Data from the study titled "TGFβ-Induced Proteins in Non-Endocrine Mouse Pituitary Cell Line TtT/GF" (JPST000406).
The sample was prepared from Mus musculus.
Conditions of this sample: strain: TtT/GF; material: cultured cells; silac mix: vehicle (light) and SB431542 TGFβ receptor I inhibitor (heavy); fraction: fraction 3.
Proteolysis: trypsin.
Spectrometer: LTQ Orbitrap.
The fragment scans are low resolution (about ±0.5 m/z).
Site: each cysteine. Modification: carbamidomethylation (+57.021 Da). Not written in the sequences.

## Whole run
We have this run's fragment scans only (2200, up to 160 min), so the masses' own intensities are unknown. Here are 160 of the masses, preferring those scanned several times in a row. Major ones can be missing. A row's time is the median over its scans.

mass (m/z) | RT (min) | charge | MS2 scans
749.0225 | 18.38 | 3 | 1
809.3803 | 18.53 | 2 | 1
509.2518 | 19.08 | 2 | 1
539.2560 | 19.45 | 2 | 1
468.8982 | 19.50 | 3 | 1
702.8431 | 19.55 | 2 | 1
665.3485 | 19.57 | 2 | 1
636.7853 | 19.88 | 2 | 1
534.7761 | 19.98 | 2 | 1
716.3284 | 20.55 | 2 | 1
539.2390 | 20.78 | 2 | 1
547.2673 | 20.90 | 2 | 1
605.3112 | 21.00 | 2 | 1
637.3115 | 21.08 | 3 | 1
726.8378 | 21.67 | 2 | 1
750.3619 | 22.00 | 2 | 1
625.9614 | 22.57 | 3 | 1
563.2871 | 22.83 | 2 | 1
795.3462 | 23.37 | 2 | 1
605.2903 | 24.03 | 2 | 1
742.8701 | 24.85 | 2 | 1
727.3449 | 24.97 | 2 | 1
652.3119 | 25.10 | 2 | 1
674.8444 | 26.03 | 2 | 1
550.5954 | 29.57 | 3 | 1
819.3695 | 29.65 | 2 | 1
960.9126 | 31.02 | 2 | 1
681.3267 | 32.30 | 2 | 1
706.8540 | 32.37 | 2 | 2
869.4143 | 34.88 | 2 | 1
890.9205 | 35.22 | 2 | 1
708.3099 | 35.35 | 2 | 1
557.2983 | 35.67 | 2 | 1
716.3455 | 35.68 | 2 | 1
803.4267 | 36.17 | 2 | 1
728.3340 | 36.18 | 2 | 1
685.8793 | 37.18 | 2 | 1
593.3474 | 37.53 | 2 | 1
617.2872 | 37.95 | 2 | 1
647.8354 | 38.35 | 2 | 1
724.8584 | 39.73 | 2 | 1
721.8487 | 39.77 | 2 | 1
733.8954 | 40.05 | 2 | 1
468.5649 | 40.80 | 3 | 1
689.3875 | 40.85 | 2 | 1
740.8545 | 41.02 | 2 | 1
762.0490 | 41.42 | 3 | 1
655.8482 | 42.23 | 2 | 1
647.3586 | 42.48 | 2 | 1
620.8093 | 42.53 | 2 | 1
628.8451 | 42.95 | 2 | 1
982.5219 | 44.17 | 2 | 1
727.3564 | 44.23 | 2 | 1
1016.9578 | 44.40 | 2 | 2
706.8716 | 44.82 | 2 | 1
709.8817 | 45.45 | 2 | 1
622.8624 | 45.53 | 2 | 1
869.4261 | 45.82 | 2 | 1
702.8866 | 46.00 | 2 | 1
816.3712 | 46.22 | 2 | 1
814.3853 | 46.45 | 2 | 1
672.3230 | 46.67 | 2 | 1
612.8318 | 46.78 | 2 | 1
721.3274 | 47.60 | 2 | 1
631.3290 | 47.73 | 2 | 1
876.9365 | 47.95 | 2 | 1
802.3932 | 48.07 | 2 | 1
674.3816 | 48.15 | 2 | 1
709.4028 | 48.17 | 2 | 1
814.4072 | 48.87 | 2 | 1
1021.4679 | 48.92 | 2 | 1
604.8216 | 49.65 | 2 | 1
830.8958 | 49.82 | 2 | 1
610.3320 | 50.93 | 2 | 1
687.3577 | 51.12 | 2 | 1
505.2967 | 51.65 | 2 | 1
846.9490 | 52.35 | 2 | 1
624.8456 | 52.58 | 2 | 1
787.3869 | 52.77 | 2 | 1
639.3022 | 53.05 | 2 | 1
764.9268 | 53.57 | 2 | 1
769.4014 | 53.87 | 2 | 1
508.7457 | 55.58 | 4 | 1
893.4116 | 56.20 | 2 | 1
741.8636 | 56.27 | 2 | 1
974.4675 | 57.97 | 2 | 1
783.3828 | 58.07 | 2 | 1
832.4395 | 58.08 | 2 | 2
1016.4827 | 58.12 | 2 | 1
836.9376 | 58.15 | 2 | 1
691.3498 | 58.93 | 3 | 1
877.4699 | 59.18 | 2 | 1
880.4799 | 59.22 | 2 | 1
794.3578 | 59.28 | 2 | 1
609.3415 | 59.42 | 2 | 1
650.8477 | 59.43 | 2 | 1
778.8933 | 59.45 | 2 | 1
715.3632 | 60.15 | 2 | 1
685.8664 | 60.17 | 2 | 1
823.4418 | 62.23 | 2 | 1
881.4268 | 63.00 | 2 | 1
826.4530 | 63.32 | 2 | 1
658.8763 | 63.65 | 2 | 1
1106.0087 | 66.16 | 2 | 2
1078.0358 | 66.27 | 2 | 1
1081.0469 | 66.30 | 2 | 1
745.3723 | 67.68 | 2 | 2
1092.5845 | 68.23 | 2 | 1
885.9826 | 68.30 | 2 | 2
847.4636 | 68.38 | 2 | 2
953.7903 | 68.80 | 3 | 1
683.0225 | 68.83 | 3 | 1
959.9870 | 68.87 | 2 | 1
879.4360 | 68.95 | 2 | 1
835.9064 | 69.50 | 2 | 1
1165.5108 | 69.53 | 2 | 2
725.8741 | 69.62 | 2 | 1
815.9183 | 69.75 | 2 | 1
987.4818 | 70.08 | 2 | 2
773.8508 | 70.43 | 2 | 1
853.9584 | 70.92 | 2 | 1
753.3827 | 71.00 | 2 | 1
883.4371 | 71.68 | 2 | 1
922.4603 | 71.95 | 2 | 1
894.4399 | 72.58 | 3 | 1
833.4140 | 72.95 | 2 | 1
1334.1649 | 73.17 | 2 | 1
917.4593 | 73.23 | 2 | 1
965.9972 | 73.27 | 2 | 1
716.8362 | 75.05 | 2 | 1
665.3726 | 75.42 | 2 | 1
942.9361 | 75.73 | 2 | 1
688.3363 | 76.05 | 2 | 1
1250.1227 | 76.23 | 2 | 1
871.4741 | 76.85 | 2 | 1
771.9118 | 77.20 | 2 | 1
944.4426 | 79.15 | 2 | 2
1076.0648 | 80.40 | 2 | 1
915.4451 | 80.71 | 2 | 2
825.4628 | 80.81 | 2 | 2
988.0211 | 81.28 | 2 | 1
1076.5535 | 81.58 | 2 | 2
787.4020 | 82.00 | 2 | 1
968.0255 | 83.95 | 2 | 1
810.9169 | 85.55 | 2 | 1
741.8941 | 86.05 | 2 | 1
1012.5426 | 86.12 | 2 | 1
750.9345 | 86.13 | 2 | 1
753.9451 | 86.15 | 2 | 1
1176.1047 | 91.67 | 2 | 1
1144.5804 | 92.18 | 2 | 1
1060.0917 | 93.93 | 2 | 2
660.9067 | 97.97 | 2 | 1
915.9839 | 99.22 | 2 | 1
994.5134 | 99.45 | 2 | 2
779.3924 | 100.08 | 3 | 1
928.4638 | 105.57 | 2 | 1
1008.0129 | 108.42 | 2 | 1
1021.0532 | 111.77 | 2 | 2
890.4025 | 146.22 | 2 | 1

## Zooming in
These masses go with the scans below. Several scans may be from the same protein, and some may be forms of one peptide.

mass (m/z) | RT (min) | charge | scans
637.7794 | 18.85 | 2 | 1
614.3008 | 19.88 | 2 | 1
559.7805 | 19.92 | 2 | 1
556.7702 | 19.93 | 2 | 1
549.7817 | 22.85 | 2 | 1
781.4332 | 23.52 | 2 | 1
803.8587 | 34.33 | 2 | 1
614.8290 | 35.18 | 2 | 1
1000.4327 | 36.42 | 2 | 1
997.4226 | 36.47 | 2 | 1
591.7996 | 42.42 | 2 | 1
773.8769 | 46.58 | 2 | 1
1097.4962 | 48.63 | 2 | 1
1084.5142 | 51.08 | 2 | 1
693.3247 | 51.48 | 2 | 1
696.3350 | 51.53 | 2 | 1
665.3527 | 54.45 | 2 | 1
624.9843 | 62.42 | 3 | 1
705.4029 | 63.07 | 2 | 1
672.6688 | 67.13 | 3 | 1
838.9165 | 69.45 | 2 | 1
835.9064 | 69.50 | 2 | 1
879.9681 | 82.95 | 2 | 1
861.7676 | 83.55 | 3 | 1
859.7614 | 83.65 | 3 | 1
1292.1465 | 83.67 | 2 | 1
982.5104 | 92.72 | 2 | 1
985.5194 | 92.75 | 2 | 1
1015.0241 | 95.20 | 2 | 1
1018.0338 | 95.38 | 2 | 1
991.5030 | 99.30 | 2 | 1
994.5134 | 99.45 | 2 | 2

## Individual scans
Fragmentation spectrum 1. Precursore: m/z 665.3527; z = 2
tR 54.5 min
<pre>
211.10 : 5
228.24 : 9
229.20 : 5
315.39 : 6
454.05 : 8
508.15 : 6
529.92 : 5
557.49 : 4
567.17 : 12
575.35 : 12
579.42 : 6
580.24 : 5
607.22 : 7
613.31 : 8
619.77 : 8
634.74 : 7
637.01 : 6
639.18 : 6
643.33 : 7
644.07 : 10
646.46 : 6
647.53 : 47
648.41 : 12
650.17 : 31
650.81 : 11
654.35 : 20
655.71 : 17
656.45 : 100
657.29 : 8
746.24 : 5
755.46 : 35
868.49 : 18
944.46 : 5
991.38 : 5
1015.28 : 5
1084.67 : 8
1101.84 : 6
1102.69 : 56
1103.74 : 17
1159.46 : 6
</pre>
Rank 1: VQSFLTSLDGEK[+6.0201] [almost certain, 99%]
From: Protein Noxp20 (Fam114a1, Q9D281)
Fragment annotation: 567.17 [y5] | 654.35 [y6] | 755.46 [y7] | 868.49 [y8] | 1102.69 [y10] | 228.24 [b2] | 315.39 [b3] | 575.35 [b5] | 991.38 [b9] | 1084.67 [y10-H2O] | 211.10 [b2-NH3] | 557.49 [b5-H2O] | 1159.46 [b11-H2O] | 656.45 [parent-H2O(2+)] | 1103.74 [y10 iso1]

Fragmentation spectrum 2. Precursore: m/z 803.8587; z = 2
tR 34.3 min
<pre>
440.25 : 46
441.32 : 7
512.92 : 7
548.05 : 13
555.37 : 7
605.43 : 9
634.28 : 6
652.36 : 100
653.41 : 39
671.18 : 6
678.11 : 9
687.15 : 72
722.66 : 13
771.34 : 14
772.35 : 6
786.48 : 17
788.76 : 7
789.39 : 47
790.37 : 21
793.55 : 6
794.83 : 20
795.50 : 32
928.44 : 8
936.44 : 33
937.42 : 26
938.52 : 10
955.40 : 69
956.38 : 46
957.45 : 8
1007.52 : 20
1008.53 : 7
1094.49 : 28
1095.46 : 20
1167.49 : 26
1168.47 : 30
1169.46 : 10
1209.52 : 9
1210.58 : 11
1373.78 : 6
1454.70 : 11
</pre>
Rank 1: YAYDSAFHPDTGEK[+6.0201] [almost certain, 99%]
From: Sideroflexin-1 (Sfxn1, Q99JR1)
Fragment annotation: 440.25 [y4] | 555.37 [y5] | 652.36 [y6] | 789.39 [y7] | 936.44 [y8] | 1007.52 [y9] | 1094.49 [y10] | 548.05 [y10(2+)] | 1209.52 [y11] | 605.43 [y11(2+)] | 687.15 [y12(2+)] | 722.66 [y13(2+)] | 671.18 [b6] | 955.40 [b8] | 1167.49 [b10] | 1454.70 [b13] | 634.28 [y6-H2O] | 771.34 [y7-H2O] | 794.83 [parent-H2O(2+)] | 441.32 [y4 iso1] | 653.41 [y6 iso1] | 790.37 [y7 iso1] | 956.38 [b8 iso1] | 1008.53 [y9 iso1] | 1095.46 [y10 iso1]

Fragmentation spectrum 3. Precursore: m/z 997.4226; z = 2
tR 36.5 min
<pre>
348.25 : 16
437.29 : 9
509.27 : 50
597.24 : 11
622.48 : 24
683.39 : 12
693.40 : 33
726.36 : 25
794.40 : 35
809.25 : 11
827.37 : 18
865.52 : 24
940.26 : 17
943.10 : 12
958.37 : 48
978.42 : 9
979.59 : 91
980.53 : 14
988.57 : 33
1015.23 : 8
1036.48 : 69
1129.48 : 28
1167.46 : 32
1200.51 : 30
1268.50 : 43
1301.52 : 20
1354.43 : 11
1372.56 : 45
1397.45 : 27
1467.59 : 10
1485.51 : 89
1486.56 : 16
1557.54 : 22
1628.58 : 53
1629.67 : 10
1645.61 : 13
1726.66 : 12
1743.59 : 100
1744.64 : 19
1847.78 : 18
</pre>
Rank 1: HLDACETMGNATAICSDK [almost certain, 99%]
From: Plasma membrane calcium-transporting ATPase 2 (Atp2b2, Q9R0K7) (or a close relative)
Fragment annotation: 509.27 [y4] | 622.48 [y5] | 693.40 [y6] | 794.40 [y7] | 865.52 [y8] | 979.59 [y9] | 1036.48 [y10] | 1167.46 [y11] | 1268.50 [y12] | 1397.45 [y13] | 1557.54 [y14] | 1628.58 [y15] | 1743.59 [y16] | 437.29 [b4] | 597.24 [b5] | 726.36 [b6] | 827.37 [b7] | 958.37 [b8] | 1015.23 [b9] | 1129.48 [b10] | 1200.51 [b11] | 1301.52 [b12] | 1372.56 [b13] | 1485.51 [b14] | 1645.61 [b15] | 1847.78 [b17] | 1726.66 [y16-NH3] | 348.25 [b3-H2O] | 809.25 [b7-H2O] | 940.26 [b8-H2O] | 1354.43 [b13-H2O] | 1467.59 [b14-H2O] | 988.57 [parent-H2O(2+)] | 980.53 [y9 iso1] | 1486.56 [b14 iso1] | 1629.67 [y15 iso1] | 1744.64 [y16 iso1]

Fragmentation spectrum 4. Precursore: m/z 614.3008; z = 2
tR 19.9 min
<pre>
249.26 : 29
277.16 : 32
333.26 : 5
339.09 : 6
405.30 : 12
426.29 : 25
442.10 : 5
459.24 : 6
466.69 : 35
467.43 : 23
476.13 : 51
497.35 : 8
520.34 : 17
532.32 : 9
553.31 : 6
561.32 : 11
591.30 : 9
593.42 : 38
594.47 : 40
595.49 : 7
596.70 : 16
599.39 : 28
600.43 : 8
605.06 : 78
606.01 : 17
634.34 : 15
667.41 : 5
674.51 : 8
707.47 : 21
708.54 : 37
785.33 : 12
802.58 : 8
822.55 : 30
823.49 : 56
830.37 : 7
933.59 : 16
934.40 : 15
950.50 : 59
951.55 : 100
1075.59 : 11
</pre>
Rank 1: YLQDNPASGEK[+6.0201] [almost certain, 99%]
From: Lanosterol 14-alpha demethylase (Cyp51a1, Q8K0C4)
Fragment annotation: 339.09 [y3] | 426.29 [y4] | 497.35 [y5] | 594.47 [y6] | 708.54 [y7] | 823.49 [y8] | 951.55 [y9] | 476.13 [y9(2+)] | 277.16 [b2] | 405.30 [b3] | 520.34 [b4] | 634.34 [b5] | 802.58 [b7] | 1075.59 [b10] | 933.59 [y9-H2O] | 467.43 [y9-H2O(2+)] | 249.26 [a2] | 605.06 [parent-H2O(2+)] | 595.49 [y6 iso1]

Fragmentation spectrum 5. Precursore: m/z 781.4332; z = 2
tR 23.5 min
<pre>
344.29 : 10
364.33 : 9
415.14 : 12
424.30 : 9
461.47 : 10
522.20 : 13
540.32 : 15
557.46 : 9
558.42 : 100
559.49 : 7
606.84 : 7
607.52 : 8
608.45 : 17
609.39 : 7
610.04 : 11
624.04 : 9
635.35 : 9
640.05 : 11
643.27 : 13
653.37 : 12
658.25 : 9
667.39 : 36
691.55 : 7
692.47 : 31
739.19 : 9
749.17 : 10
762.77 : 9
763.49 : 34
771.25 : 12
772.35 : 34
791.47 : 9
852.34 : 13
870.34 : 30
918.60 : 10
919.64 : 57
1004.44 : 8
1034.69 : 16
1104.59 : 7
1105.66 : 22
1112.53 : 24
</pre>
Rank 1: IDDIADGAVK[+6.0201]PPPNK[+6.0201] [almost certain, 99%]
From: Hepatoma-derived growth factor-related protein 2 (Hdgfl2, Q3UMU9)
Fragment annotation: 364.33 [y3] | 461.47 [y4] | 558.42 [y5] | 692.47 [y6] | 791.47 [y7] | 919.64 [y9] | 1034.69 [y10] | 1105.66 [y11] | 610.04 [y12(2+)] | 667.39 [y13(2+)] | 344.29 [b3] | 643.27 [b6] | 771.25 [b8] | 870.34 [b9] | 1004.44 [b10] | 540.32 [y5-H2O] | 852.34 [b9-H2O] | 772.35 [parent-H2O(2+)] | 559.49 [y5 iso1]

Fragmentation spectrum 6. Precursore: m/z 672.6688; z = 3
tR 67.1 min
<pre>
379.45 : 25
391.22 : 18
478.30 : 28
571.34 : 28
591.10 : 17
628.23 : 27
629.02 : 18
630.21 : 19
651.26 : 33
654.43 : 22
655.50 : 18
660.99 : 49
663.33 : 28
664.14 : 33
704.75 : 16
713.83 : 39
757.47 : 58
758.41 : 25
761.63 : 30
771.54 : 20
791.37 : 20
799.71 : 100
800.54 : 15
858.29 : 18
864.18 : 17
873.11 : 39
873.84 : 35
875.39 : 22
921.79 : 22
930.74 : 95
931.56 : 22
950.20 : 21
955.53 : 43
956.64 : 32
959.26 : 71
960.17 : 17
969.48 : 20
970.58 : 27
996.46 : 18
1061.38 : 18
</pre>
Rank 1: VGDFGDAVNWPTPGEIAHK[+6.0201] [almost certain, 99%]
From: La-related protein 1 (Larp1, Q6ZQ58)
Fragment annotation: 757.47 [y7] | 379.45 [y7(2+)] | 955.53 [y9] | 478.30 [y9(2+)] | 571.34 [y10(2+)] | 628.23 [y11(2+)] | 713.83 [y13(2+)] | 799.71 [y15(2+)] | 873.11 [y16(2+)] | 930.74 [y17(2+)] | 959.26 [y18(2+)] | 591.10 [b6] | 875.39 [b9] | 1061.38 [b10] | 630.21 [b12(2+)] | 950.20 [y18-H2O(2+)] | 391.22 [a4] | 864.18 [b17(2+) or y16-H2O(2+)] | 758.41 [y7 iso1] | 956.64 [y9 iso1]

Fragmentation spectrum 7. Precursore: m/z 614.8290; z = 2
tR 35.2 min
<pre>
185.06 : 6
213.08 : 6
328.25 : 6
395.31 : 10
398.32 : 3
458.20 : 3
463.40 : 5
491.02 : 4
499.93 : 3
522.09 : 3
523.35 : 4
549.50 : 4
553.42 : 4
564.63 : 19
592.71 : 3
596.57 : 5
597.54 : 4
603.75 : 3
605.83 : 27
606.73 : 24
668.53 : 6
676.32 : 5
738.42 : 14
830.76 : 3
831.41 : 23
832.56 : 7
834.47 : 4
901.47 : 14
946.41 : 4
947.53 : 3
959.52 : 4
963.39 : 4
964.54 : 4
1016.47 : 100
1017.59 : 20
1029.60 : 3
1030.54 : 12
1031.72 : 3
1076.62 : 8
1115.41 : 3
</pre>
Rank 1: LVDYQSQLEK[+6.0201] [almost certain, 99%]
From: Utrophin (Utrn, E9Q6R7)
Fragment annotation: 395.31 [y3] | 523.35 [y4] | 738.42 [y6] | 901.47 [y7] | 1016.47 [y8] | 213.08 [b2] | 328.25 [b3] | 834.47 [b7] | 1076.62 [b9] | 185.06 [a2] | 463.40 [a4] | 605.83 [parent-H2O(2+)] | 1017.59 [y8 iso1]

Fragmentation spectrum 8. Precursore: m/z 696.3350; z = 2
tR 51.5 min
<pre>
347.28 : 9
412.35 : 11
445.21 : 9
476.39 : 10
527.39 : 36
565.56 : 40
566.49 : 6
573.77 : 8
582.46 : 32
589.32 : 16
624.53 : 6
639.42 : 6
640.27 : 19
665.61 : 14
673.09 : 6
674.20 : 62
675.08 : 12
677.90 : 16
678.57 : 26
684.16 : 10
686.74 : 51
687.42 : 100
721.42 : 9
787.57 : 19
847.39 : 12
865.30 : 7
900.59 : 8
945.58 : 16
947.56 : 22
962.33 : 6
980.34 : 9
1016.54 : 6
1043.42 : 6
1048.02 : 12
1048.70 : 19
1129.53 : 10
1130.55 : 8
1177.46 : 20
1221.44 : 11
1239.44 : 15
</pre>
Rank 1: LTETCFLDCVK[+6.0201] [almost certain, 99%]
From: Mitochondrial import inner membrane translocase subunit Tim9 (Timm9, Q9WV98)
Fragment annotation: 412.35 [y3] | 527.39 [y4] | 787.57 [y6] | 947.56 [y7] | 1048.70 [y8] | 1177.46 [y9] | 589.32 [y9(2+)] | 445.21 [b4] | 865.30 [b7] | 980.34 [b8] | 1239.44 [b10] | 847.39 [b7-H2O] | 962.33 [b8-H2O] | 640.27 [y5 or y10(2+)] | 687.42 [parent-H2O(2+)]

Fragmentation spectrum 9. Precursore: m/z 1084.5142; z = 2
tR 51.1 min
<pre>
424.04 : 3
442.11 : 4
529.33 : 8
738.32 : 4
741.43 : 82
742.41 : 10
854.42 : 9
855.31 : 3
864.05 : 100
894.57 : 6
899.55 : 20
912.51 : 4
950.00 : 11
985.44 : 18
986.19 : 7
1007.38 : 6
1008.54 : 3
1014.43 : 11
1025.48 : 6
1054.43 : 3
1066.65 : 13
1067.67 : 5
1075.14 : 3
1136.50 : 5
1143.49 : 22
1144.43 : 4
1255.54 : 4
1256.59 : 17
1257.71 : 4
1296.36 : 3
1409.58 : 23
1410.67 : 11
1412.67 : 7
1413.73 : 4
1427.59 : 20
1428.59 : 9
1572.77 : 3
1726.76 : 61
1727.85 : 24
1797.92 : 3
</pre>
Rank 1: VVATAPGCGVIECIPDCTSR[+6.0201] [almost certain, 99%]
From: Phosphatidylinositol 4-kinase alpha (Pi4ka, E9Q3L2)
Fragment annotation: 529.33 [y4] | 741.43 [y6] | 854.42 [y7] | 1014.43 [y8] | 1143.49 [y9] | 1256.59 [y10] | 1412.67 [y12] | 1572.77 [y13] | 1726.76 [y15] | 864.05 [y15(2+)] | 1797.92 [y16] | 899.55 [y16(2+)] | 950.00 [y17(2+)] | 985.44 [y18(2+)] | 912.51 [b10] | 1025.48 [b11] | 1427.59 [b14] | 738.32 [b8-H2O] | 894.57 [b10-H2O] | 1136.50 [b12-H2O] | 1409.58 [b14-H2O] | 742.41 [y6 iso1] | 855.31 [y7 iso1] | 1144.43 [y9 iso1] | 1257.71 [y10 iso1] | 1410.67 [b14-H2O iso1] | 1413.73 [y12 iso1] | 1428.59 [b14 iso1] | 1727.85 [y15 iso1]

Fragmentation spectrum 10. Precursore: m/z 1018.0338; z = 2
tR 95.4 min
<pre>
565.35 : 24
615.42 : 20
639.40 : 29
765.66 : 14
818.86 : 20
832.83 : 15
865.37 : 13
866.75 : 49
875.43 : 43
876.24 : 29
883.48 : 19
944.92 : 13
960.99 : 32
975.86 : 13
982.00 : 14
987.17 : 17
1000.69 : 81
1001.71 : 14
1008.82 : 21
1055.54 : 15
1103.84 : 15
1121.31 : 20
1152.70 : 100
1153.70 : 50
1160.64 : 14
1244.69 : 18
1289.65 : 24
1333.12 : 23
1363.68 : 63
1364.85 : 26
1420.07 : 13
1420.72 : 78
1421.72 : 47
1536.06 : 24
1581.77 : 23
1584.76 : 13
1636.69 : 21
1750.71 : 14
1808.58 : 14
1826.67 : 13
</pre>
Rank 1: WVLTDGPNPPYMVLLEGK[+6.0201] [highly likely, 90%]
From: Nicastrin (Ncstn, P57716)
Fragment annotation: 565.35 [y5] | 1055.54 [y9] | 1152.70 [y10] | 1363.68 [y12] | 1420.72 [y13] | 1636.69 [y15] | 818.86 [y15(2+)] | 875.43 [y16(2+)] | 615.42 [b5] | 883.48 [b8] | 865.37 [b8-H2O] | 1008.82 [parent-H2O(2+)] | 1153.70 [y10 iso1] | 1364.85 [y12 iso1] | 1421.72 [y13 iso1]

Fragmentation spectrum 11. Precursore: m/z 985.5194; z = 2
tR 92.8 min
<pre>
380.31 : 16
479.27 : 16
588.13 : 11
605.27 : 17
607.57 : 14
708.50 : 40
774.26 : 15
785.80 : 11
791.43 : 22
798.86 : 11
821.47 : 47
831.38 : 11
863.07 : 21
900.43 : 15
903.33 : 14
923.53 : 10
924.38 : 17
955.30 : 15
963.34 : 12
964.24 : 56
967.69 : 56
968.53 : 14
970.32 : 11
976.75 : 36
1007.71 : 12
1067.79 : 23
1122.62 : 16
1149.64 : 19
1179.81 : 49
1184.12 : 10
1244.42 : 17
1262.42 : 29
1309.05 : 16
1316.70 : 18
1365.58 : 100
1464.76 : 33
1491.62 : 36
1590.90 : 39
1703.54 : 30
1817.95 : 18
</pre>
Rank 1: NMFLVGEGDSVITQVLNK[+6.0201] [almost certain, 99%]
From: PC4 and SFRS1-interacting protein (Psip1, Q99JF8)
Fragment annotation: 380.31 [y3] | 479.27 [y4] | 607.57 [y5] | 708.50 [y6] | 821.47 [y7] | 1007.71 [y9] | 1122.62 [y10] | 1179.81 [y11] | 1365.58 [y13] | 1464.76 [y14] | 863.07 [y16(2+)] | 605.27 [b5] | 791.43 [b7] | 963.34 [b9] | 1149.64 [b11] | 1262.42 [b12] | 1491.62 [b14] | 1590.90 [b15] | 1817.95 [b17] | 588.13 [b5-NH3] | 774.26 [b7-NH3] | 831.38 [b8-NH3] | 1244.42 [b12-H2O] | 976.75 [parent-H2O(2+)]

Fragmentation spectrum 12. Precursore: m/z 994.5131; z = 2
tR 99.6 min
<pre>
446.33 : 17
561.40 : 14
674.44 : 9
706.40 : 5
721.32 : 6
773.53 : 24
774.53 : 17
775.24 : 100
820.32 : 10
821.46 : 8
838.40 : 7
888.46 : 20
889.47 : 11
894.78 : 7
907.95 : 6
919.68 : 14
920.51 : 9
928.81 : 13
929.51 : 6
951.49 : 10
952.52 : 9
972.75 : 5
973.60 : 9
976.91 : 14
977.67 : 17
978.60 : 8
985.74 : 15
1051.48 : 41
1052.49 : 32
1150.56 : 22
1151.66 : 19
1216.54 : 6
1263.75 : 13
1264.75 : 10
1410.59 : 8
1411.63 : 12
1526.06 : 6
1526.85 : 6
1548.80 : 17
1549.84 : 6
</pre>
Rank 1: VTYVDFLVYDVLDQHR[+6.0201] [almost certain, 99%]
From: Glutathione S-transferase Mu 2 (Gstm2, P15626)
Fragment annotation: 446.33 [y3] | 561.40 [y4] | 674.44 [y5] | 773.53 [y6] | 888.46 [y7] | 1051.48 [y8] | 1150.56 [y9] | 1263.75 [y10] | 894.78 [y14(2+)] | 838.40 [b7] | 919.68 [b8-H2O] | 985.74 [parent-H2O(2+)] | 889.47 [y7 iso1] | 920.51 [b8-H2O iso1] | 1052.49 [y8 iso1] | 1151.66 [y9 iso1] | 1264.75 [y10 iso1]

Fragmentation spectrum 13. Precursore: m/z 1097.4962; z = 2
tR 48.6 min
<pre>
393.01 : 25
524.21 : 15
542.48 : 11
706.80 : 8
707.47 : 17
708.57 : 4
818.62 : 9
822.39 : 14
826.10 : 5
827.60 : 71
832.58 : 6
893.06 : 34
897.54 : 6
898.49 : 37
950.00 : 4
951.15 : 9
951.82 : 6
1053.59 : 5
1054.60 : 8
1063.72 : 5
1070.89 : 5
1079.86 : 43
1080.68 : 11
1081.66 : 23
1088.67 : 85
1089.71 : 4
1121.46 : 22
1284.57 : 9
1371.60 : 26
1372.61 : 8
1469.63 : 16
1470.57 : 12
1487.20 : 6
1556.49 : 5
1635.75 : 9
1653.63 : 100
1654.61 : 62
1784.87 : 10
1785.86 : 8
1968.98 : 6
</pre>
Rank 1: QPAIMPGQSYGLEDGSCSYK[+6.0201] [almost certain, 99%]
From: Heterogeneous nuclear ribonucleoprotein L (Hnrnpl, Q8R081)
Fragment annotation: 707.47 [y6] | 822.39 [y7] | 951.15 [y8] | 1121.46 [y10] | 1284.57 [y11] | 1371.60 [y12] | 1556.49 [y14] | 1653.63 [y15] | 827.60 [y15(2+)] | 1784.87 [y16] | 893.06 [y16(2+)] | 1968.98 [y18] | 1635.75 [y15-H2O] | 818.62 [y15-H2O(2+)] | 393.01 [b4-NH3] | 524.21 [b5-NH3] | 1469.63 [b14-H2O] | 1088.67 [parent-H2O(2+)] | 708.57 [y6 iso1] | 1470.57 [b14-H2O iso1] | 1654.61 [y15 iso1] | 1785.86 [y16 iso1]

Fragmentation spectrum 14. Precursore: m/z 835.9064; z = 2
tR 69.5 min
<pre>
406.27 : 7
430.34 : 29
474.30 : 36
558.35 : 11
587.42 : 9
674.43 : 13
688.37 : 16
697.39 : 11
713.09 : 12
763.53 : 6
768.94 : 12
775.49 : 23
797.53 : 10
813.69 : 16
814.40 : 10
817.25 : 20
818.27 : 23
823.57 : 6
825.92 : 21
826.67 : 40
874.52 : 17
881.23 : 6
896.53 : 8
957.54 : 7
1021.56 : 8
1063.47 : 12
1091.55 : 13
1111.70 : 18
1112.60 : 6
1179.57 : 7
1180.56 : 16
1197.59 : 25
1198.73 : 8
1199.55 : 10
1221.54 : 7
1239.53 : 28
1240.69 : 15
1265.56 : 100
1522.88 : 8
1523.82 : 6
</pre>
Rank 1: YNQPFFVTSLPDDK [almost certain, 99%]
From: Tripeptidyl-peptidase 2 (Tpp2, Q64514)
Fragment annotation: 474.30 [y4] | 587.42 [y5] | 674.43 [y6] | 775.49 [y7] | 874.52 [y8] | 1021.56 [y9] | 1265.56 [y11] | 697.39 [y12(2+)] | 406.27 [b3] | 797.53 [b6] | 896.53 [b7] | 1197.59 [b10] | 688.37 [y12-H2O(2+)] | 1179.57 [b10-H2O] | 1180.56 [b10-NH3] | 826.67 [parent-H2O(2+)] | 1198.73 [b10 iso1]

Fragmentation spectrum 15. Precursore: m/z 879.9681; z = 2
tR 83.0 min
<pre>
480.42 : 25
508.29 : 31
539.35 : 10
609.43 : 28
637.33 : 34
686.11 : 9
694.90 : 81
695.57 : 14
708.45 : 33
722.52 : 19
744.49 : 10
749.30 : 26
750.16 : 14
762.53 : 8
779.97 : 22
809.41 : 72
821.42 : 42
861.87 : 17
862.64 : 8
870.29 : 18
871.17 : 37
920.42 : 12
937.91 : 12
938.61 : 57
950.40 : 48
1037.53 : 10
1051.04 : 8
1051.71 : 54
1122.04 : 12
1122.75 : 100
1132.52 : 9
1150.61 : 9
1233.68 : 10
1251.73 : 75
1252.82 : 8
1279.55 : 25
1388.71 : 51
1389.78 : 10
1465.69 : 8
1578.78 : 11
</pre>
Rank 1: AEAVHEALESLESVLR[+6.0201] [almost certain, 99%]
From: Utrophin (Utrn, E9Q6R7)
Fragment annotation: 480.42 [y4] | 609.43 [y5] | 722.52 [y6] | 809.41 [y7] | 938.61 [y8] | 1051.71 [y9] | 1122.75 [y10] | 1251.73 [y11] | 1388.71 [y12] | 694.90 [y12(2+)] | 744.49 [y13(2+)] | 779.97 [y14(2+)] | 508.29 [b5] | 637.33 [b6] | 708.45 [b7] | 821.42 [b8] | 950.40 [b9] | 1037.53 [b10] | 1150.61 [b11] | 1279.55 [b12] | 1465.69 [b14] | 1578.78 [b15] | 920.42 [y8-H2O] | 1233.68 [y11-H2O] | 686.11 [y12-H2O(2+)] | 1132.52 [b11-H2O] | 871.17 [parent-H2O(2+)] | 1252.82 [y11 iso1] | 1389.78 [y12 iso1]

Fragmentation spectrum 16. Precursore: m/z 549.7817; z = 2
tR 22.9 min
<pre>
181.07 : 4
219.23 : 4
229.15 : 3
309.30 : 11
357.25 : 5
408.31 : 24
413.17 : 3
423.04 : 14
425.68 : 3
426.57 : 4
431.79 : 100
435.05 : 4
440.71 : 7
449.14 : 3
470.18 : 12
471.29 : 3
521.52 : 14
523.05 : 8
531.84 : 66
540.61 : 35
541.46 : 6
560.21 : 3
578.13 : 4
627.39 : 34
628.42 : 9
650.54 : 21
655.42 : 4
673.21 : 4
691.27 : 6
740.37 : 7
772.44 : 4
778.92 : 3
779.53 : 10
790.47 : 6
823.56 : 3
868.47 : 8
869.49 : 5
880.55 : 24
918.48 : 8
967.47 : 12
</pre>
Rank 1: MSTEEIVQR[+6.0201] [almost certain, 99%]
From: 26S proteasome regulatory subunit 6A (Psmc3, O88685)
Fragment annotation: 181.07 [y1] | 309.30 [y2] | 408.31 [y3] | 521.52 [y4] | 650.54 [y5] | 779.53 [y6] | 880.55 [y7] | 440.71 [y7(2+)] | 967.47 [y8] | 219.23 [b2] | 449.14 [b4] | 578.13 [b5] | 691.27 [b6] | 790.47 [b7] | 918.48 [b8] | 431.79 [y7-H2O(2+)] | 560.21 [b5-H2O] | 772.44 [b7-H2O] | 540.61 [parent-H2O(2+)]

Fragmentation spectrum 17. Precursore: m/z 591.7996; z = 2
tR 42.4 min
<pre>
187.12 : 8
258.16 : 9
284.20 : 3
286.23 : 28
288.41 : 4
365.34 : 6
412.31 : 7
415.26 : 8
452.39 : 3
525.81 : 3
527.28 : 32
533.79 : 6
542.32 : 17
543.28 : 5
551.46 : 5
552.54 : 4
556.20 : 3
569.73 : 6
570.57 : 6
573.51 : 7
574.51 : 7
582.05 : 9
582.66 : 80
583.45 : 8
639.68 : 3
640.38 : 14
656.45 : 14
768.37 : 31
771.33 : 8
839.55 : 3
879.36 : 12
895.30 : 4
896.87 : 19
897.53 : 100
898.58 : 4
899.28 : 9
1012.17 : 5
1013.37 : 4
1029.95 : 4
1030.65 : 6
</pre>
Rank 1: VWEQIDQMK[+6.0201] [almost certain, 99%]
From: Cytoplasmic dynein 1 heavy chain 1 (Dync1h1, Q9JHU4)
Fragment annotation: 284.20 [y2] | 412.31 [y3] | 527.28 [y4] | 640.38 [y5] | 768.37 [y6] | 897.53 [y7] | 542.32 [y8(2+)] | 286.23 [b2] | 415.26 [b3] | 543.28 [b4] | 656.45 [b5] | 771.33 [b6] | 1030.65 [b8] | 258.16 [a2] | 582.66 [parent-H2O(2+)] | 898.58 [y7 iso1]

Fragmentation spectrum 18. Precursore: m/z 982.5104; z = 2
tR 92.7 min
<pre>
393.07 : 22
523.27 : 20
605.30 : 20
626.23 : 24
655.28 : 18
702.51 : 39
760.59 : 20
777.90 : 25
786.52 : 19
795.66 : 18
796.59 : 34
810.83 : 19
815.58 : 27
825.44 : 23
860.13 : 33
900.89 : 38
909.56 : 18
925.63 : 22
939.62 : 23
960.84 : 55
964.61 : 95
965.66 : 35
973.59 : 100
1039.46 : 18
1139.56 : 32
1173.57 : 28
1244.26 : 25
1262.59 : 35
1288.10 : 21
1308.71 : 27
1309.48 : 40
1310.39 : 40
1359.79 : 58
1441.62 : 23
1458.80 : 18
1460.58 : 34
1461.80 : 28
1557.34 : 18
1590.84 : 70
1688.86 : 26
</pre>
Relative to scan 11, this peptide measures about 6.02 Da lighter. Shared peaks include that scan's b5, b12 and b15. Shifted by that mass: scan 11's y6 to 702.51, y7 to 815.58, y11 to 1173.57, y13 to 1359.79, y14 to 1458.80.
Rank 1: NMFLVGEGDSVITQVLNK [almost certain, 99%]
From: PC4 and SFRS1-interacting protein (Psip1, Q99JF8)
Fragment annotation: 702.51 [y6] | 815.58 [y7] | 1173.57 [y11] | 1359.79 [y13] | 1458.80 [y14] | 786.52 [y15(2+)] | 860.13 [y16(2+)] | 925.63 [y17(2+)] | 393.07 [b3] | 605.30 [b5] | 1262.59 [b12] | 1590.84 [b15] | 973.59 [parent-H2O(2+)]

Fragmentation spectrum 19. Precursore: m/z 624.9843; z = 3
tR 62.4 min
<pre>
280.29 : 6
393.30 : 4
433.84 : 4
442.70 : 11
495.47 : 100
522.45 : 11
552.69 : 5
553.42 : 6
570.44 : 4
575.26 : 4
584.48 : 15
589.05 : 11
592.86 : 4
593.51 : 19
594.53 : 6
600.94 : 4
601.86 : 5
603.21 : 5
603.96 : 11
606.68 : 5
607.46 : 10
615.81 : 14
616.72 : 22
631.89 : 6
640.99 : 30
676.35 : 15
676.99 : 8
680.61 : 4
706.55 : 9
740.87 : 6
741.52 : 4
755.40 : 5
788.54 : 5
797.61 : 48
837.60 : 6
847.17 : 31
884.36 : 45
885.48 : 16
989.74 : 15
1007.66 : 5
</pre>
Rank 1: GSDHSASLEPGELAELVR[+6.0201] [almost certain, 99%]
From: N-acetylneuraminate-9-phosphate synthase (Nans, Q99J77)
Fragment annotation: 280.29 [y2] | 393.30 [y3] | 522.45 [y4] | 593.51 [y5] | 706.55 [y6] | 989.74 [y9] | 495.47 [y9(2+)] | 616.72 [y11(2+)] | 755.40 [b8] | 884.36 [b9] | 442.70 [b9(2+)] | 584.48 [b12(2+)] | 640.99 [b13(2+)] | 676.35 [b14(2+)] | 740.87 [b15(2+)] | 797.61 [b16(2+)] | 847.17 [b17(2+)] | 607.46 [y11-H2O(2+)] | 433.84 [b9-H2O(2+)] | 631.89 [b13-H2O(2+)] | 788.54 [b16-H2O(2+)] | 594.53 [y5 iso1] | 885.48 [b9 iso1]

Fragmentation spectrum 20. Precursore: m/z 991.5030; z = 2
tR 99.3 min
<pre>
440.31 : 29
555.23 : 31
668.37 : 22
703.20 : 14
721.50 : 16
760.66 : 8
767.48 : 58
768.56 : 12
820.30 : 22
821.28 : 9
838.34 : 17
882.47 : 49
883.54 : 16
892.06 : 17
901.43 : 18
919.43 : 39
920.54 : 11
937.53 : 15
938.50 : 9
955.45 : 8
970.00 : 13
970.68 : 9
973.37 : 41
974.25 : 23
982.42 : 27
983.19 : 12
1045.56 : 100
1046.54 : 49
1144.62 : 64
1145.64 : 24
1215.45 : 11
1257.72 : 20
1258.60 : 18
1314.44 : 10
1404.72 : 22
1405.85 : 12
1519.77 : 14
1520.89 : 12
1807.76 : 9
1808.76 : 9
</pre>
Relative to scan 12, this peptide measures about 6.02 Da lighter. The peaks in common include that scan's b7. Shifted by that mass: that scan's y3 to 440.31, y4 to 555.23, y5 to 668.37, y6 to 767.48, y7 to 882.47.
Rank 1: VTYVDFLVYDVLDQHR [almost certain, 99%]
From: Glutathione S-transferase Mu 2 (Gstm2, P15626)
Fragment annotation: 440.31 [y3] | 555.23 [y4] | 668.37 [y5] | 767.48 [y6] | 882.47 [y7] | 1045.56 [y8] | 1144.62 [y9] | 1257.72 [y10] | 1404.72 [y11] | 703.20 [y11(2+)] | 1519.77 [y12] | 760.66 [y12(2+)] | 838.34 [b7] | 937.53 [b8] | 919.43 [b8-H2O] | 982.42 [parent-H2O(2+)] | 768.56 [y6 iso1] | 883.54 [y7 iso1] | 920.54 [b8-H2O iso1] | 938.50 [b8 iso1] | 1046.54 [y8 iso1] | 1145.64 [y9 iso1] | 1258.60 [y10 iso1] | 1405.85 [y11 iso1] | 1520.89 [y12 iso1]

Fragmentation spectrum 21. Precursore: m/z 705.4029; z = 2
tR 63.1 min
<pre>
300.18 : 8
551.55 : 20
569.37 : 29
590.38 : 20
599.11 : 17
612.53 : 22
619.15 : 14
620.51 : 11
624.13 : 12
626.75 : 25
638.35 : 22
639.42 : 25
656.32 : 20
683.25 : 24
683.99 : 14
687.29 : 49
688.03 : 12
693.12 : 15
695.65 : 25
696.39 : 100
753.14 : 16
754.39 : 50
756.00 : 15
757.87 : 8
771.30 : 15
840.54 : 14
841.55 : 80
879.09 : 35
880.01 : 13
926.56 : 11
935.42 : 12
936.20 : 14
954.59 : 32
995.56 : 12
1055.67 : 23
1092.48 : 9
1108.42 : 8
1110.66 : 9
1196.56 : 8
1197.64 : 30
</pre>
Rank 1: IVAATLSDPELFK[+6.0201] [almost certain, 99%]
From: Aspartate aminotransferase, cytoplasmic (Got1, P05201)
Fragment annotation: 300.18 [y2] | 639.42 [y5] | 754.39 [y6] | 841.55 [y7] | 954.59 [y8] | 1055.67 [y9] | 1197.64 [y11] | 569.37 [b6] | 656.32 [b7] | 771.30 [b8] | 1110.66 [b11] | 638.35 [b7-H2O] | 1092.48 [b11-H2O] | 696.39 [parent-H2O(2+)]

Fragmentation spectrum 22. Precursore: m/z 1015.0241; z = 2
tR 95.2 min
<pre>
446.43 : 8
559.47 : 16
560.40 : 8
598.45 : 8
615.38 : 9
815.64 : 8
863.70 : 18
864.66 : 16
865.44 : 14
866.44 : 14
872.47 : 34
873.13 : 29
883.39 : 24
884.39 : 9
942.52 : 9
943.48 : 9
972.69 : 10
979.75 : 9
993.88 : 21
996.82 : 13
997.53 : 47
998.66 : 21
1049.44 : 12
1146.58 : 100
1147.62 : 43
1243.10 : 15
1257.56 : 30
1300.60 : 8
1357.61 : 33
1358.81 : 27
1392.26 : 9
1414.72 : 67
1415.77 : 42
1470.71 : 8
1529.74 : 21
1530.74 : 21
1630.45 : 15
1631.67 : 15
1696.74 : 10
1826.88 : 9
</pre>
Against scan 10, the neutral mass is about 6.02 Da lighter. Shared peaks include scan 10's b5 and b8. Moved by the same mass: that scan's y5 to 559.47, y9 to 1049.44, y10 to 1146.58, y12 to 1357.61, y13 to 1414.72.
Rank 1: WVLTDGPNPPYMVLLEGK [almost certain, 99%]
From: Nicastrin (Ncstn, P57716)
Fragment annotation: 446.43 [y4] | 559.47 [y5] | 1049.44 [y9] | 1146.58 [y10] | 1357.61 [y12] | 1414.72 [y13] | 1529.74 [y14] | 815.64 [y15(2+)] | 872.47 [y16(2+)] | 615.38 [b5] | 883.39 [b8] | 1470.71 [b13] | 1696.74 [b15] | 560.40 [y5 iso1] | 884.39 [b8 iso1] | 1147.62 [y10 iso1] | 1358.81 [y12 iso1] | 1415.77 [y13 iso1] | 1530.74 [y14 iso1]

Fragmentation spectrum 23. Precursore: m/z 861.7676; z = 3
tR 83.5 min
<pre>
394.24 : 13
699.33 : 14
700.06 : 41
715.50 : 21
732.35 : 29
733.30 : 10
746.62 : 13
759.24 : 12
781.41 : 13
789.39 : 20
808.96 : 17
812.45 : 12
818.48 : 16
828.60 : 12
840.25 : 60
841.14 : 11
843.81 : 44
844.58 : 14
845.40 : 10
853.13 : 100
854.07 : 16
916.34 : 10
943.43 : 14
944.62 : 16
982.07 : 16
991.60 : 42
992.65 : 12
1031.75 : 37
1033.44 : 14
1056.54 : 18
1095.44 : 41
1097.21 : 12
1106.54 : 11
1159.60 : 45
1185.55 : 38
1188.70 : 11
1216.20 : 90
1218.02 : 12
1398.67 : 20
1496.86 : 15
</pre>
Rank 1: HGLEVIYMIEPIDEYCVQQLK[+6.0201] [almost certain, 99%]
From: Heat shock protein HSP 90-alpha (Hsp90aa1, P07901)
Fragment annotation: 394.24 [y3] | 781.41 [y6] | 944.62 [y7] | 1188.70 [y9] | 1398.67 [y11] | 700.06 [y11(2+)] | 812.45 [b7] | 943.43 [b8] | 1056.54 [b9] | 1185.55 [b10] | 982.07 [b16(2+)] | 1031.75 [b17(2+)] | 1095.44 [b18(2+)] | 1159.60 [b19(2+)] | 1216.20 [b20(2+)]

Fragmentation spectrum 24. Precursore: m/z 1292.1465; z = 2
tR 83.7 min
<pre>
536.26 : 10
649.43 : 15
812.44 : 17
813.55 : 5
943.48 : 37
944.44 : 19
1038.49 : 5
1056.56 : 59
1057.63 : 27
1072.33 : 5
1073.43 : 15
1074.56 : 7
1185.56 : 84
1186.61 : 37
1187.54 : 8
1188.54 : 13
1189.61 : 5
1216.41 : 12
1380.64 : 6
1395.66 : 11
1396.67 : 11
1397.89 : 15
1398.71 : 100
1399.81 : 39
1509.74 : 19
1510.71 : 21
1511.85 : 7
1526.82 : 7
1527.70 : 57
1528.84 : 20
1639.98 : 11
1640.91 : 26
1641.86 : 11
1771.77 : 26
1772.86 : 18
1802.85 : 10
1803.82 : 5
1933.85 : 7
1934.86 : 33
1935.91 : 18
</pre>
The same neutral mass as scan 23, in a different charge state and at about the same time. Recurring here: that scan's b7, b8, b9, b10, b20(2+), y7, y9 and y11.
Rank 1: HGLEVIYMIEPIDEYCVQQLK[+6.0201] [almost certain, 99%]
From: Heat shock protein HSP 90-alpha (Hsp90aa1, P07901)
Fragment annotation: 944.44 [y7] | 1073.43 [y8] | 1188.54 [y9] | 1398.71 [y11] | 1527.70 [y12] | 1640.91 [y13] | 1771.77 [y14] | 1934.86 [y15] | 536.26 [b5] | 649.43 [b6] | 812.44 [b7] | 943.48 [b8] | 1056.56 [b9] | 1185.56 [b10] | 1395.66 [b12] | 1510.71 [b13] | 1802.85 [b15] | 1216.41 [b20(2+)] | 1380.64 [y11-H2O] | 1509.74 [y12-H2O] | 1038.49 [b9-H2O] | 813.55 [b7 iso1] | 1057.63 [b9 iso1] | 1074.56 [y8 iso1] | 1186.61 [b10 iso1] | 1189.61 [y9 iso1] | 1396.67 [b12 iso1] | 1399.81 [y11 iso1] | 1511.85 [b13 iso1] | 1528.84 [y12 iso1] | 1641.86 [y13 iso1] | 1772.86 [y14 iso1] | 1803.82 [b15 iso1] | 1935.91 [y15 iso1]

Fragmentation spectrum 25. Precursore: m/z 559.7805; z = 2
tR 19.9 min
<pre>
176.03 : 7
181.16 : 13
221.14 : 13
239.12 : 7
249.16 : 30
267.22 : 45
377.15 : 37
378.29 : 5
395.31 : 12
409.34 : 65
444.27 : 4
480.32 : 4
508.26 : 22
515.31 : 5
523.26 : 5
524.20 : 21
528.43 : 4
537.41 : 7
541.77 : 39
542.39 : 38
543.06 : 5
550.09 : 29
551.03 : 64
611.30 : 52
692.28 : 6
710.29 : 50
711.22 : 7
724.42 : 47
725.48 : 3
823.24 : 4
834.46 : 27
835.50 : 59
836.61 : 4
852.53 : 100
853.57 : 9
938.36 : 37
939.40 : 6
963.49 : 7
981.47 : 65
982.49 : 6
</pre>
Rank 1: HEQISDLDR[+6.0201] [almost certain, 99%]
From: Tripeptidyl-peptidase 2 (Tpp2, Q64514)
Fragment annotation: 181.16 [y1] | 409.34 [y3] | 524.20 [y4] | 611.30 [y5] | 724.42 [y6] | 852.53 [y7] | 981.47 [y8] | 267.22 [b2] | 395.31 [b3] | 508.26 [b4] | 710.29 [b6] | 823.24 [b7] | 938.36 [b8] | 834.46 [y7-H2O] | 963.49 [y8-H2O] | 249.16 [b2-H2O] | 377.15 [b3-H2O] | 692.28 [b6-H2O] | 239.12 [a2] | 480.32 [a4] | 551.03 [parent-H2O(2+)] | 711.22 [b6 iso1] | 725.48 [y6 iso1] | 853.57 [y7 iso1] | 939.40 [b8 iso1] | 982.49 [y8 iso1]

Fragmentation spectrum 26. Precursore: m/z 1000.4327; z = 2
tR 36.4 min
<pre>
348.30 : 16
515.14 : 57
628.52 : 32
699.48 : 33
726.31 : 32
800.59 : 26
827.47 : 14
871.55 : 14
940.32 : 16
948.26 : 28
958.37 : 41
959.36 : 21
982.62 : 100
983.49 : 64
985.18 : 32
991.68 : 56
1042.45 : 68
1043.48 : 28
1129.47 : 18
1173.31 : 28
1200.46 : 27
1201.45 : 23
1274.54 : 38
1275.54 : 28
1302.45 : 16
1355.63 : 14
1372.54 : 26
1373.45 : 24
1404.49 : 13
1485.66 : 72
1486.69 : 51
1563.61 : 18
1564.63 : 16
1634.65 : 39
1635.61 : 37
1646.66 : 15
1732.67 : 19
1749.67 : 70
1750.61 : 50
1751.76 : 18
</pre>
Relative to scan 3, this peptide measures about 6.02 Da heavier. The peaks in common include that scan's b6, b7, b8, b10, b11, b13 and b14. Shifted by that mass: scan 3's y4 to 515.14, y6 to 699.48, y8 to 871.55, y10 to 1042.45, y12 to 1274.54.
Rank 1: HLDACETMGNATAICSDK[+6.0201] [almost certain, 99%]
From: Plasma membrane calcium-transporting ATPase 2 (Atp2b2, Q9R0K7) (or a close relative)
Fragment annotation: 515.14 [y4] | 699.48 [y6] | 871.55 [y8] | 1042.45 [y10] | 1274.54 [y12] | 1563.61 [y14] | 1634.65 [y15] | 1749.67 [y16] | 726.31 [b6] | 827.47 [b7] | 958.37 [b8] | 1129.47 [b10] | 1200.46 [b11] | 1372.54 [b13] | 1485.66 [b14] | 1732.67 [b16] | 940.32 [b8-H2O] | 1355.63 [b13-NH3] | 991.68 [parent-H2O(2+)] | 959.36 [b8 iso1] | 1043.48 [y10 iso1] | 1201.45 [b11 iso1] | 1275.54 [y12 iso1] | 1373.45 [b13 iso1] | 1486.69 [b14 iso1] | 1564.63 [y14 iso1] | 1635.61 [y15 iso1] | 1750.61 [y16 iso1]

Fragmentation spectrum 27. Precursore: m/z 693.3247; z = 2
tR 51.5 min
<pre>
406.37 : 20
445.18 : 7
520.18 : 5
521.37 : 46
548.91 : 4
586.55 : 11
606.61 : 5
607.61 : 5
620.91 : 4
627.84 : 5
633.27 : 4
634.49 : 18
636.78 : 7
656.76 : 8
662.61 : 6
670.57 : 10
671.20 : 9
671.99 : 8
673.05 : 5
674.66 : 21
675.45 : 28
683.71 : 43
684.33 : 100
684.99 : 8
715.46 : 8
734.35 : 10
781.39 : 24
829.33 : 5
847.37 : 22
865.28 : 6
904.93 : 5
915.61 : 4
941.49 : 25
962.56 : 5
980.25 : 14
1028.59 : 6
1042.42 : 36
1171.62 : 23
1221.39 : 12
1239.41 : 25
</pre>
Relative to scan 8, the neutral mass is about 6.02 Da lighter. Shared peaks include scan 8's b4, b7, b8 and b10. Shifted by that mass: scan 8's y3 to 406.37, y4 to 521.37, y6 to 781.39, y7 to 941.49, y8 to 1042.42.
Rank 1: LTETCFLDCVK [almost certain, 99%]
From: Mitochondrial import inner membrane translocase subunit Tim9 (Timm9, Q9WV98)
Fragment annotation: 406.37 [y3] | 521.37 [y4] | 634.49 [y5] | 781.39 [y6] | 941.49 [y7] | 1042.42 [y8] | 1171.62 [y9] | 586.55 [y9(2+)] | 636.78 [y10(2+)] | 445.18 [b4] | 865.28 [b7] | 980.25 [b8] | 1239.41 [b10] | 627.84 [y10-H2O(2+)] | 734.35 [b6-H2O] | 847.37 [b7-H2O] | 962.56 [b8-H2O] | 1221.39 [b10-H2O] | 684.33 [parent-H2O(2+)]

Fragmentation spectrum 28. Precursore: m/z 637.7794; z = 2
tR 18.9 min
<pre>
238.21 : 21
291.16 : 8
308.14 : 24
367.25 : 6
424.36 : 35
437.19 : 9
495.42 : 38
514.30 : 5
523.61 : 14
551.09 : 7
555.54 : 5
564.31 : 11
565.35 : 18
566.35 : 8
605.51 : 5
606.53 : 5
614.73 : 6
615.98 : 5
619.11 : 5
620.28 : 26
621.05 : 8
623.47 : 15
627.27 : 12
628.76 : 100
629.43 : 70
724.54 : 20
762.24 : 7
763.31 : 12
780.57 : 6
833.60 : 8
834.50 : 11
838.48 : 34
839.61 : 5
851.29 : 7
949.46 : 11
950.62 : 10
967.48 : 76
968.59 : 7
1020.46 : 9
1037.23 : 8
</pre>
Rank 1: FCENTQAGEGR[+6.0201] [almost certain, 99%]
From: Golgi apparatus protein 1 (Glg1, Q61543)
Fragment annotation: 238.21 [y2] | 367.25 [y3] | 424.36 [y4] | 495.42 [y5] | 623.47 [y6] | 724.54 [y7] | 838.48 [y8] | 967.48 [y9] | 564.31 [y10(2+)] | 308.14 [b2] | 437.19 [b3] | 551.09 [b4] | 780.57 [b6] | 851.29 [b7] | 1037.23 [b9] | 605.51 [y6-H2O] | 606.53 [y6-NH3] | 949.46 [y9-H2O] | 291.16 [b2-NH3] | 762.24 [b6-H2O] | 763.31 [b6-NH3] | 834.50 [b7-NH3] | 1020.46 [b9-NH3] | 628.76 [parent-H2O(2+)] | 839.61 [y8 iso1] | 968.59 [y9 iso1]

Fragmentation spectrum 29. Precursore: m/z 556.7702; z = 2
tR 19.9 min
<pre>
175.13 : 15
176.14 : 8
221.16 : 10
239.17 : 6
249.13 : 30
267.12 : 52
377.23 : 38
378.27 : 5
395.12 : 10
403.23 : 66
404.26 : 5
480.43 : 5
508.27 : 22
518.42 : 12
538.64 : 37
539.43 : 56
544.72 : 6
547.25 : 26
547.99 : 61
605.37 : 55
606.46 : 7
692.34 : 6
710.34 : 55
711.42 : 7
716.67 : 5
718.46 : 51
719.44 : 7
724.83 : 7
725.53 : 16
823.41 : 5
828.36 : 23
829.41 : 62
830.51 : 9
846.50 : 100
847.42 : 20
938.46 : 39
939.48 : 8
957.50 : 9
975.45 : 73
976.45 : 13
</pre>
Relative to scan 25, this peptide measures about 6.02 Da lighter. Recurring here: scan 25's b2, b3, b4, b6, b7 and b8. Shifted by that mass: scan 25's y1 to 175.13, y3 to 403.23, y4 to 518.42, y5 to 605.37, y6 to 718.46.
Rank 1: HEQISDLDR [almost certain, 99%]
From: Tripeptidyl-peptidase 2 (Tpp2, Q64514)
Fragment annotation: 175.13 [y1] | 403.23 [y3] | 518.42 [y4] | 605.37 [y5] | 718.46 [y6] | 846.50 [y7] | 975.45 [y8] | 267.12 [b2] | 395.12 [b3] | 508.27 [b4] | 710.34 [b6] | 823.41 [b7] | 938.46 [b8] | 828.36 [y7-H2O] | 957.50 [y8-H2O] | 249.13 [b2-H2O] | 377.23 [b3-H2O] | 692.34 [b6-H2O] | 239.17 [a2] | 547.99 [parent-H2O(2+)] | 404.26 [y3 iso1] | 606.46 [y5 iso1] | 711.42 [b6 iso1] | 719.44 [y6 iso1] | 847.42 [y7 iso1] | 939.48 [b8 iso1] | 976.45 [y8 iso1]

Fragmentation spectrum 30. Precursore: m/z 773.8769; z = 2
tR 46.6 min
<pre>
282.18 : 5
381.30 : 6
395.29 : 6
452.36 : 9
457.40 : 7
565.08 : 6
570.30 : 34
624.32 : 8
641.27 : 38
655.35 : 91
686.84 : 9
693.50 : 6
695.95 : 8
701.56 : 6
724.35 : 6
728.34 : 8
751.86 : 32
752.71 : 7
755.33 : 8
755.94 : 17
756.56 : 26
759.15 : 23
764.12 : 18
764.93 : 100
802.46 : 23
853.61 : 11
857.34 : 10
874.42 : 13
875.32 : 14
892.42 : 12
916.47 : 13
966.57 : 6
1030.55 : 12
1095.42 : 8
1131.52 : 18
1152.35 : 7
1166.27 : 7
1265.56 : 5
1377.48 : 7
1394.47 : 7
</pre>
Rank 1: VGSGDTNNFPYLEK[+6.0201] [almost certain, 99%]
From: N-acetylneuraminate-9-phosphate synthase (Nans, Q99J77)
Fragment annotation: 282.18 [y2] | 395.29 [y3] | 655.35 [y5] | 802.46 [y6] | 916.47 [y7] | 1030.55 [y8] | 1131.52 [y9] | 695.95 [y12(2+)] | 724.35 [y13(2+)] | 892.42 [b9] | 1152.35 [b11] | 1265.56 [b12] | 1394.47 [b13] | 686.84 [y12-H2O(2+)] | 728.34 [b8-NH3] | 874.42 [b9-H2O] | 875.32 [b9-NH3] | 1377.48 [b13-NH3] | 764.93 [parent-H2O(2+)]

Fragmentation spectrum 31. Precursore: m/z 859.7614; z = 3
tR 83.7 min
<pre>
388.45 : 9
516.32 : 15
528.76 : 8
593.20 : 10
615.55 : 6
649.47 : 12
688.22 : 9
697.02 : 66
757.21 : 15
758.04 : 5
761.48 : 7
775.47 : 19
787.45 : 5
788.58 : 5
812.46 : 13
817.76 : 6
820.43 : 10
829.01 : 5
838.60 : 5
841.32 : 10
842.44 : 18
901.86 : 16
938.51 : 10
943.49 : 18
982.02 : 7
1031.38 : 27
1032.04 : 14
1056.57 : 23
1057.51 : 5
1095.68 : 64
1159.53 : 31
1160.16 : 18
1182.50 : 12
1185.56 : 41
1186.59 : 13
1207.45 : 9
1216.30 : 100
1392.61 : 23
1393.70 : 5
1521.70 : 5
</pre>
Against scan 24, the neutral mass is about 6.02 Da lighter. Shared peaks include scan 24's b6, b7, b8, b9, b10 and b20(2+). Shifted by that mass: scan 24's y7 to 938.51, y9 to 1182.50, y11 to 1392.61, y12 to 1521.70.
Rank 1: HGLEVIYMIEPIDEYCVQQLK [almost certain, 99%]
From: Heat shock protein HSP 90-alpha (Hsp90aa1, P07901)
Fragment annotation: 516.32 [y4] | 615.55 [y5] | 775.47 [y6] | 938.51 [y7] | 1182.50 [y9] | 1392.61 [y11] | 697.02 [y11(2+)] | 1521.70 [y12] | 761.48 [y12(2+)] | 817.76 [y13(2+)] | 649.47 [b6] | 812.46 [b7] | 943.49 [b8] | 1056.57 [b9] | 528.76 [b9(2+)] | 1185.56 [b10] | 593.20 [b10(2+)] | 820.43 [b14(2+)] | 901.86 [b15(2+)] | 982.02 [b16(2+)] | 1031.38 [b17(2+)] | 1095.68 [b18(2+)] | 1159.53 [b19(2+)] | 1216.30 [b20(2+)] | 388.45 [y6(2+) or y3] | 1057.51 [b9 iso1] | 1186.59 [b10 iso1] | 1393.70 [y11 iso1]

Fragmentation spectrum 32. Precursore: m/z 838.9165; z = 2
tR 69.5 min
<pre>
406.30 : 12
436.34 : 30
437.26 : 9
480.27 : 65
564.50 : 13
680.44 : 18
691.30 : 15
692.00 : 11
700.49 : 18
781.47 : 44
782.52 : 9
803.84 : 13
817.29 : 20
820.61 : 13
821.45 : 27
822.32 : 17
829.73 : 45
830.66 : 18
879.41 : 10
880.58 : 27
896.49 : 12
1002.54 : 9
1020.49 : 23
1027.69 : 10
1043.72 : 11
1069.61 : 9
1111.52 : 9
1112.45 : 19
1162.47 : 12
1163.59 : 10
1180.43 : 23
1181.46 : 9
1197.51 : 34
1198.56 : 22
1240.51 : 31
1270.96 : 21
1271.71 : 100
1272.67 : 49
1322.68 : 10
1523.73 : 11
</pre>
Compared with scan 14, the neutral mass is about 6.02 Da heavier. Shared peaks include that scan's b3, b7 and b10. Moved by the same mass: scan 14's y4 to 480.27, y6 to 680.44, y7 to 781.47, y8 to 880.58, y9 to 1027.69.
Rank 1: YNQPFFVTSLPDDK[+6.0201] [almost certain, 99%]
From: Tripeptidyl-peptidase 2 (Tpp2, Q64514)
Fragment annotation: 480.27 [y4] | 680.44 [y6] | 781.47 [y7] | 880.58 [y8] | 1027.69 [y9] | 1271.71 [y11] | 700.49 [y12(2+)] | 406.30 [b3] | 896.49 [b7] | 1197.51 [b10] | 879.41 [b7-NH3] | 829.73 [parent-H2O(2+)] | 782.52 [y7 iso1] | 1198.56 [b10 iso1] | 1272.67 [y11 iso1]

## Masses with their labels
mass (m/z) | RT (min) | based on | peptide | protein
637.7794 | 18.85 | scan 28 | FCENTQAGEGR[+6.0201] | Glg1
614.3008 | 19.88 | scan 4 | YLQDNPASGEK[+6.0201] | Cyp51a1
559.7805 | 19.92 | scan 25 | HEQISDLDR[+6.0201] | Tpp2
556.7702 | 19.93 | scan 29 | HEQISDLDR | Tpp2
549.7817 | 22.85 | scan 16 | MSTEEIVQR[+6.0201] | Psmc3
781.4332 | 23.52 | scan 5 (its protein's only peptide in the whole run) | IDDIADGAVK[+6.0201]PPPNK[+6.0201] | Hdgfl2 (rests on one peptide)
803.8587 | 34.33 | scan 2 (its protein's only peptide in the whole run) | YAYDSAFHPDTGEK[+6.0201] | Sfxn1 (rests on one peptide)
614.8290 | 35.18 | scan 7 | LVDYQSQLEK[+6.0201] | Utrn
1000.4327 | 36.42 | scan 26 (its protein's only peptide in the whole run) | HLDACETMGNATAICSDK[+6.0201] | Atp2b2 (or a close relative) (rests on one peptide)
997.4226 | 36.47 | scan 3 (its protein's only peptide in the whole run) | HLDACETMGNATAICSDK | Atp2b2 (or a close relative) (rests on one peptide)
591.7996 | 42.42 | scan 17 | VWEQIDQMK[+6.0201] | Dync1h1
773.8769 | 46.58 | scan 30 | VGSGDTNNFPYLEK[+6.0201] | Nans
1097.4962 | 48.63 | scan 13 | QPAIMPGQSYGLEDGSCSYK[+6.0201] | Hnrnpl
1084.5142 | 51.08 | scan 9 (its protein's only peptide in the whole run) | VVATAPGCGVIECIPDCTSR[+6.0201] | Pi4ka (rests on one peptide)
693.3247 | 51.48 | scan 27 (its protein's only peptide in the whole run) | LTETCFLDCVK | Timm9 (rests on one peptide)
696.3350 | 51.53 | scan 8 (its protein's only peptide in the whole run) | LTETCFLDCVK[+6.0201] | Timm9 (rests on one peptide)
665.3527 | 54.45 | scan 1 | VQSFLTSLDGEK[+6.0201] | Fam114a1
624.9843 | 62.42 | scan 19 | GSDHSASLEPGELAELVR[+6.0201] | Nans
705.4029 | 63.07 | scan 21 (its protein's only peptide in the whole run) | IVAATLSDPELFK[+6.0201] | Got1 (rests on one peptide)
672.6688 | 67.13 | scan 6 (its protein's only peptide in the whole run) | VGDFGDAVNWPTPGEIAHK[+6.0201] | Larp1 (rests on one peptide)
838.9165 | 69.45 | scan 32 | YNQPFFVTSLPDDK[+6.0201] | Tpp2
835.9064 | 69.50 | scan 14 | YNQPFFVTSLPDDK | Tpp2
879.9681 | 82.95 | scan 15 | AEAVHEALESLESVLR[+6.0201] | Utrn
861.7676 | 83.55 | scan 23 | HGLEVIYMIEPIDEYCVQQLK[+6.0201] | Hsp90aa1
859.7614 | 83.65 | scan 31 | HGLEVIYMIEPIDEYCVQQLK | Hsp90aa1
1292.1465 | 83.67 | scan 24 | HGLEVIYMIEPIDEYCVQQLK[+6.0201] | Hsp90aa1
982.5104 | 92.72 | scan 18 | NMFLVGEGDSVITQVLNK | Psip1
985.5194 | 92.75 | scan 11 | NMFLVGEGDSVITQVLNK[+6.0201] | Psip1
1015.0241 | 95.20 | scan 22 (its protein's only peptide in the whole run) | WVLTDGPNPPYMVLLEGK | Ncstn (rests on one peptide)
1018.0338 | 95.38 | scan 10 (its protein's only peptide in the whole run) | WVLTDGPNPPYMVLLEGK[+6.0201] | Ncstn (rests on one peptide)
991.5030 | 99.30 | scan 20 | VTYVDFLVYDVLDQHR | Gstm2
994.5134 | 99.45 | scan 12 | VTYVDFLVYDVLDQHR[+6.0201] | Gstm2

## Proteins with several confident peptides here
- Scans 7 and 15: 2 peptides of Utrophin (Utrn, E9Q6R7). These scans cover residues 1099-1108 and 1266-1281 of its 3430 residues.
- Scans 14, 25, 29 and 32: 2 peptides of Tripeptidyl-peptidase 2 (Tpp2, Q64514). These scans cover residues 894-902 and 945-958 of its 1262 residues.
- Scans 19 and 30: 2 peptides of N-acetylneuraminate-9-phosphate synthase (Nans, Q99J77). These scans cover residues 132-145 and 247-264 of its 359 residues.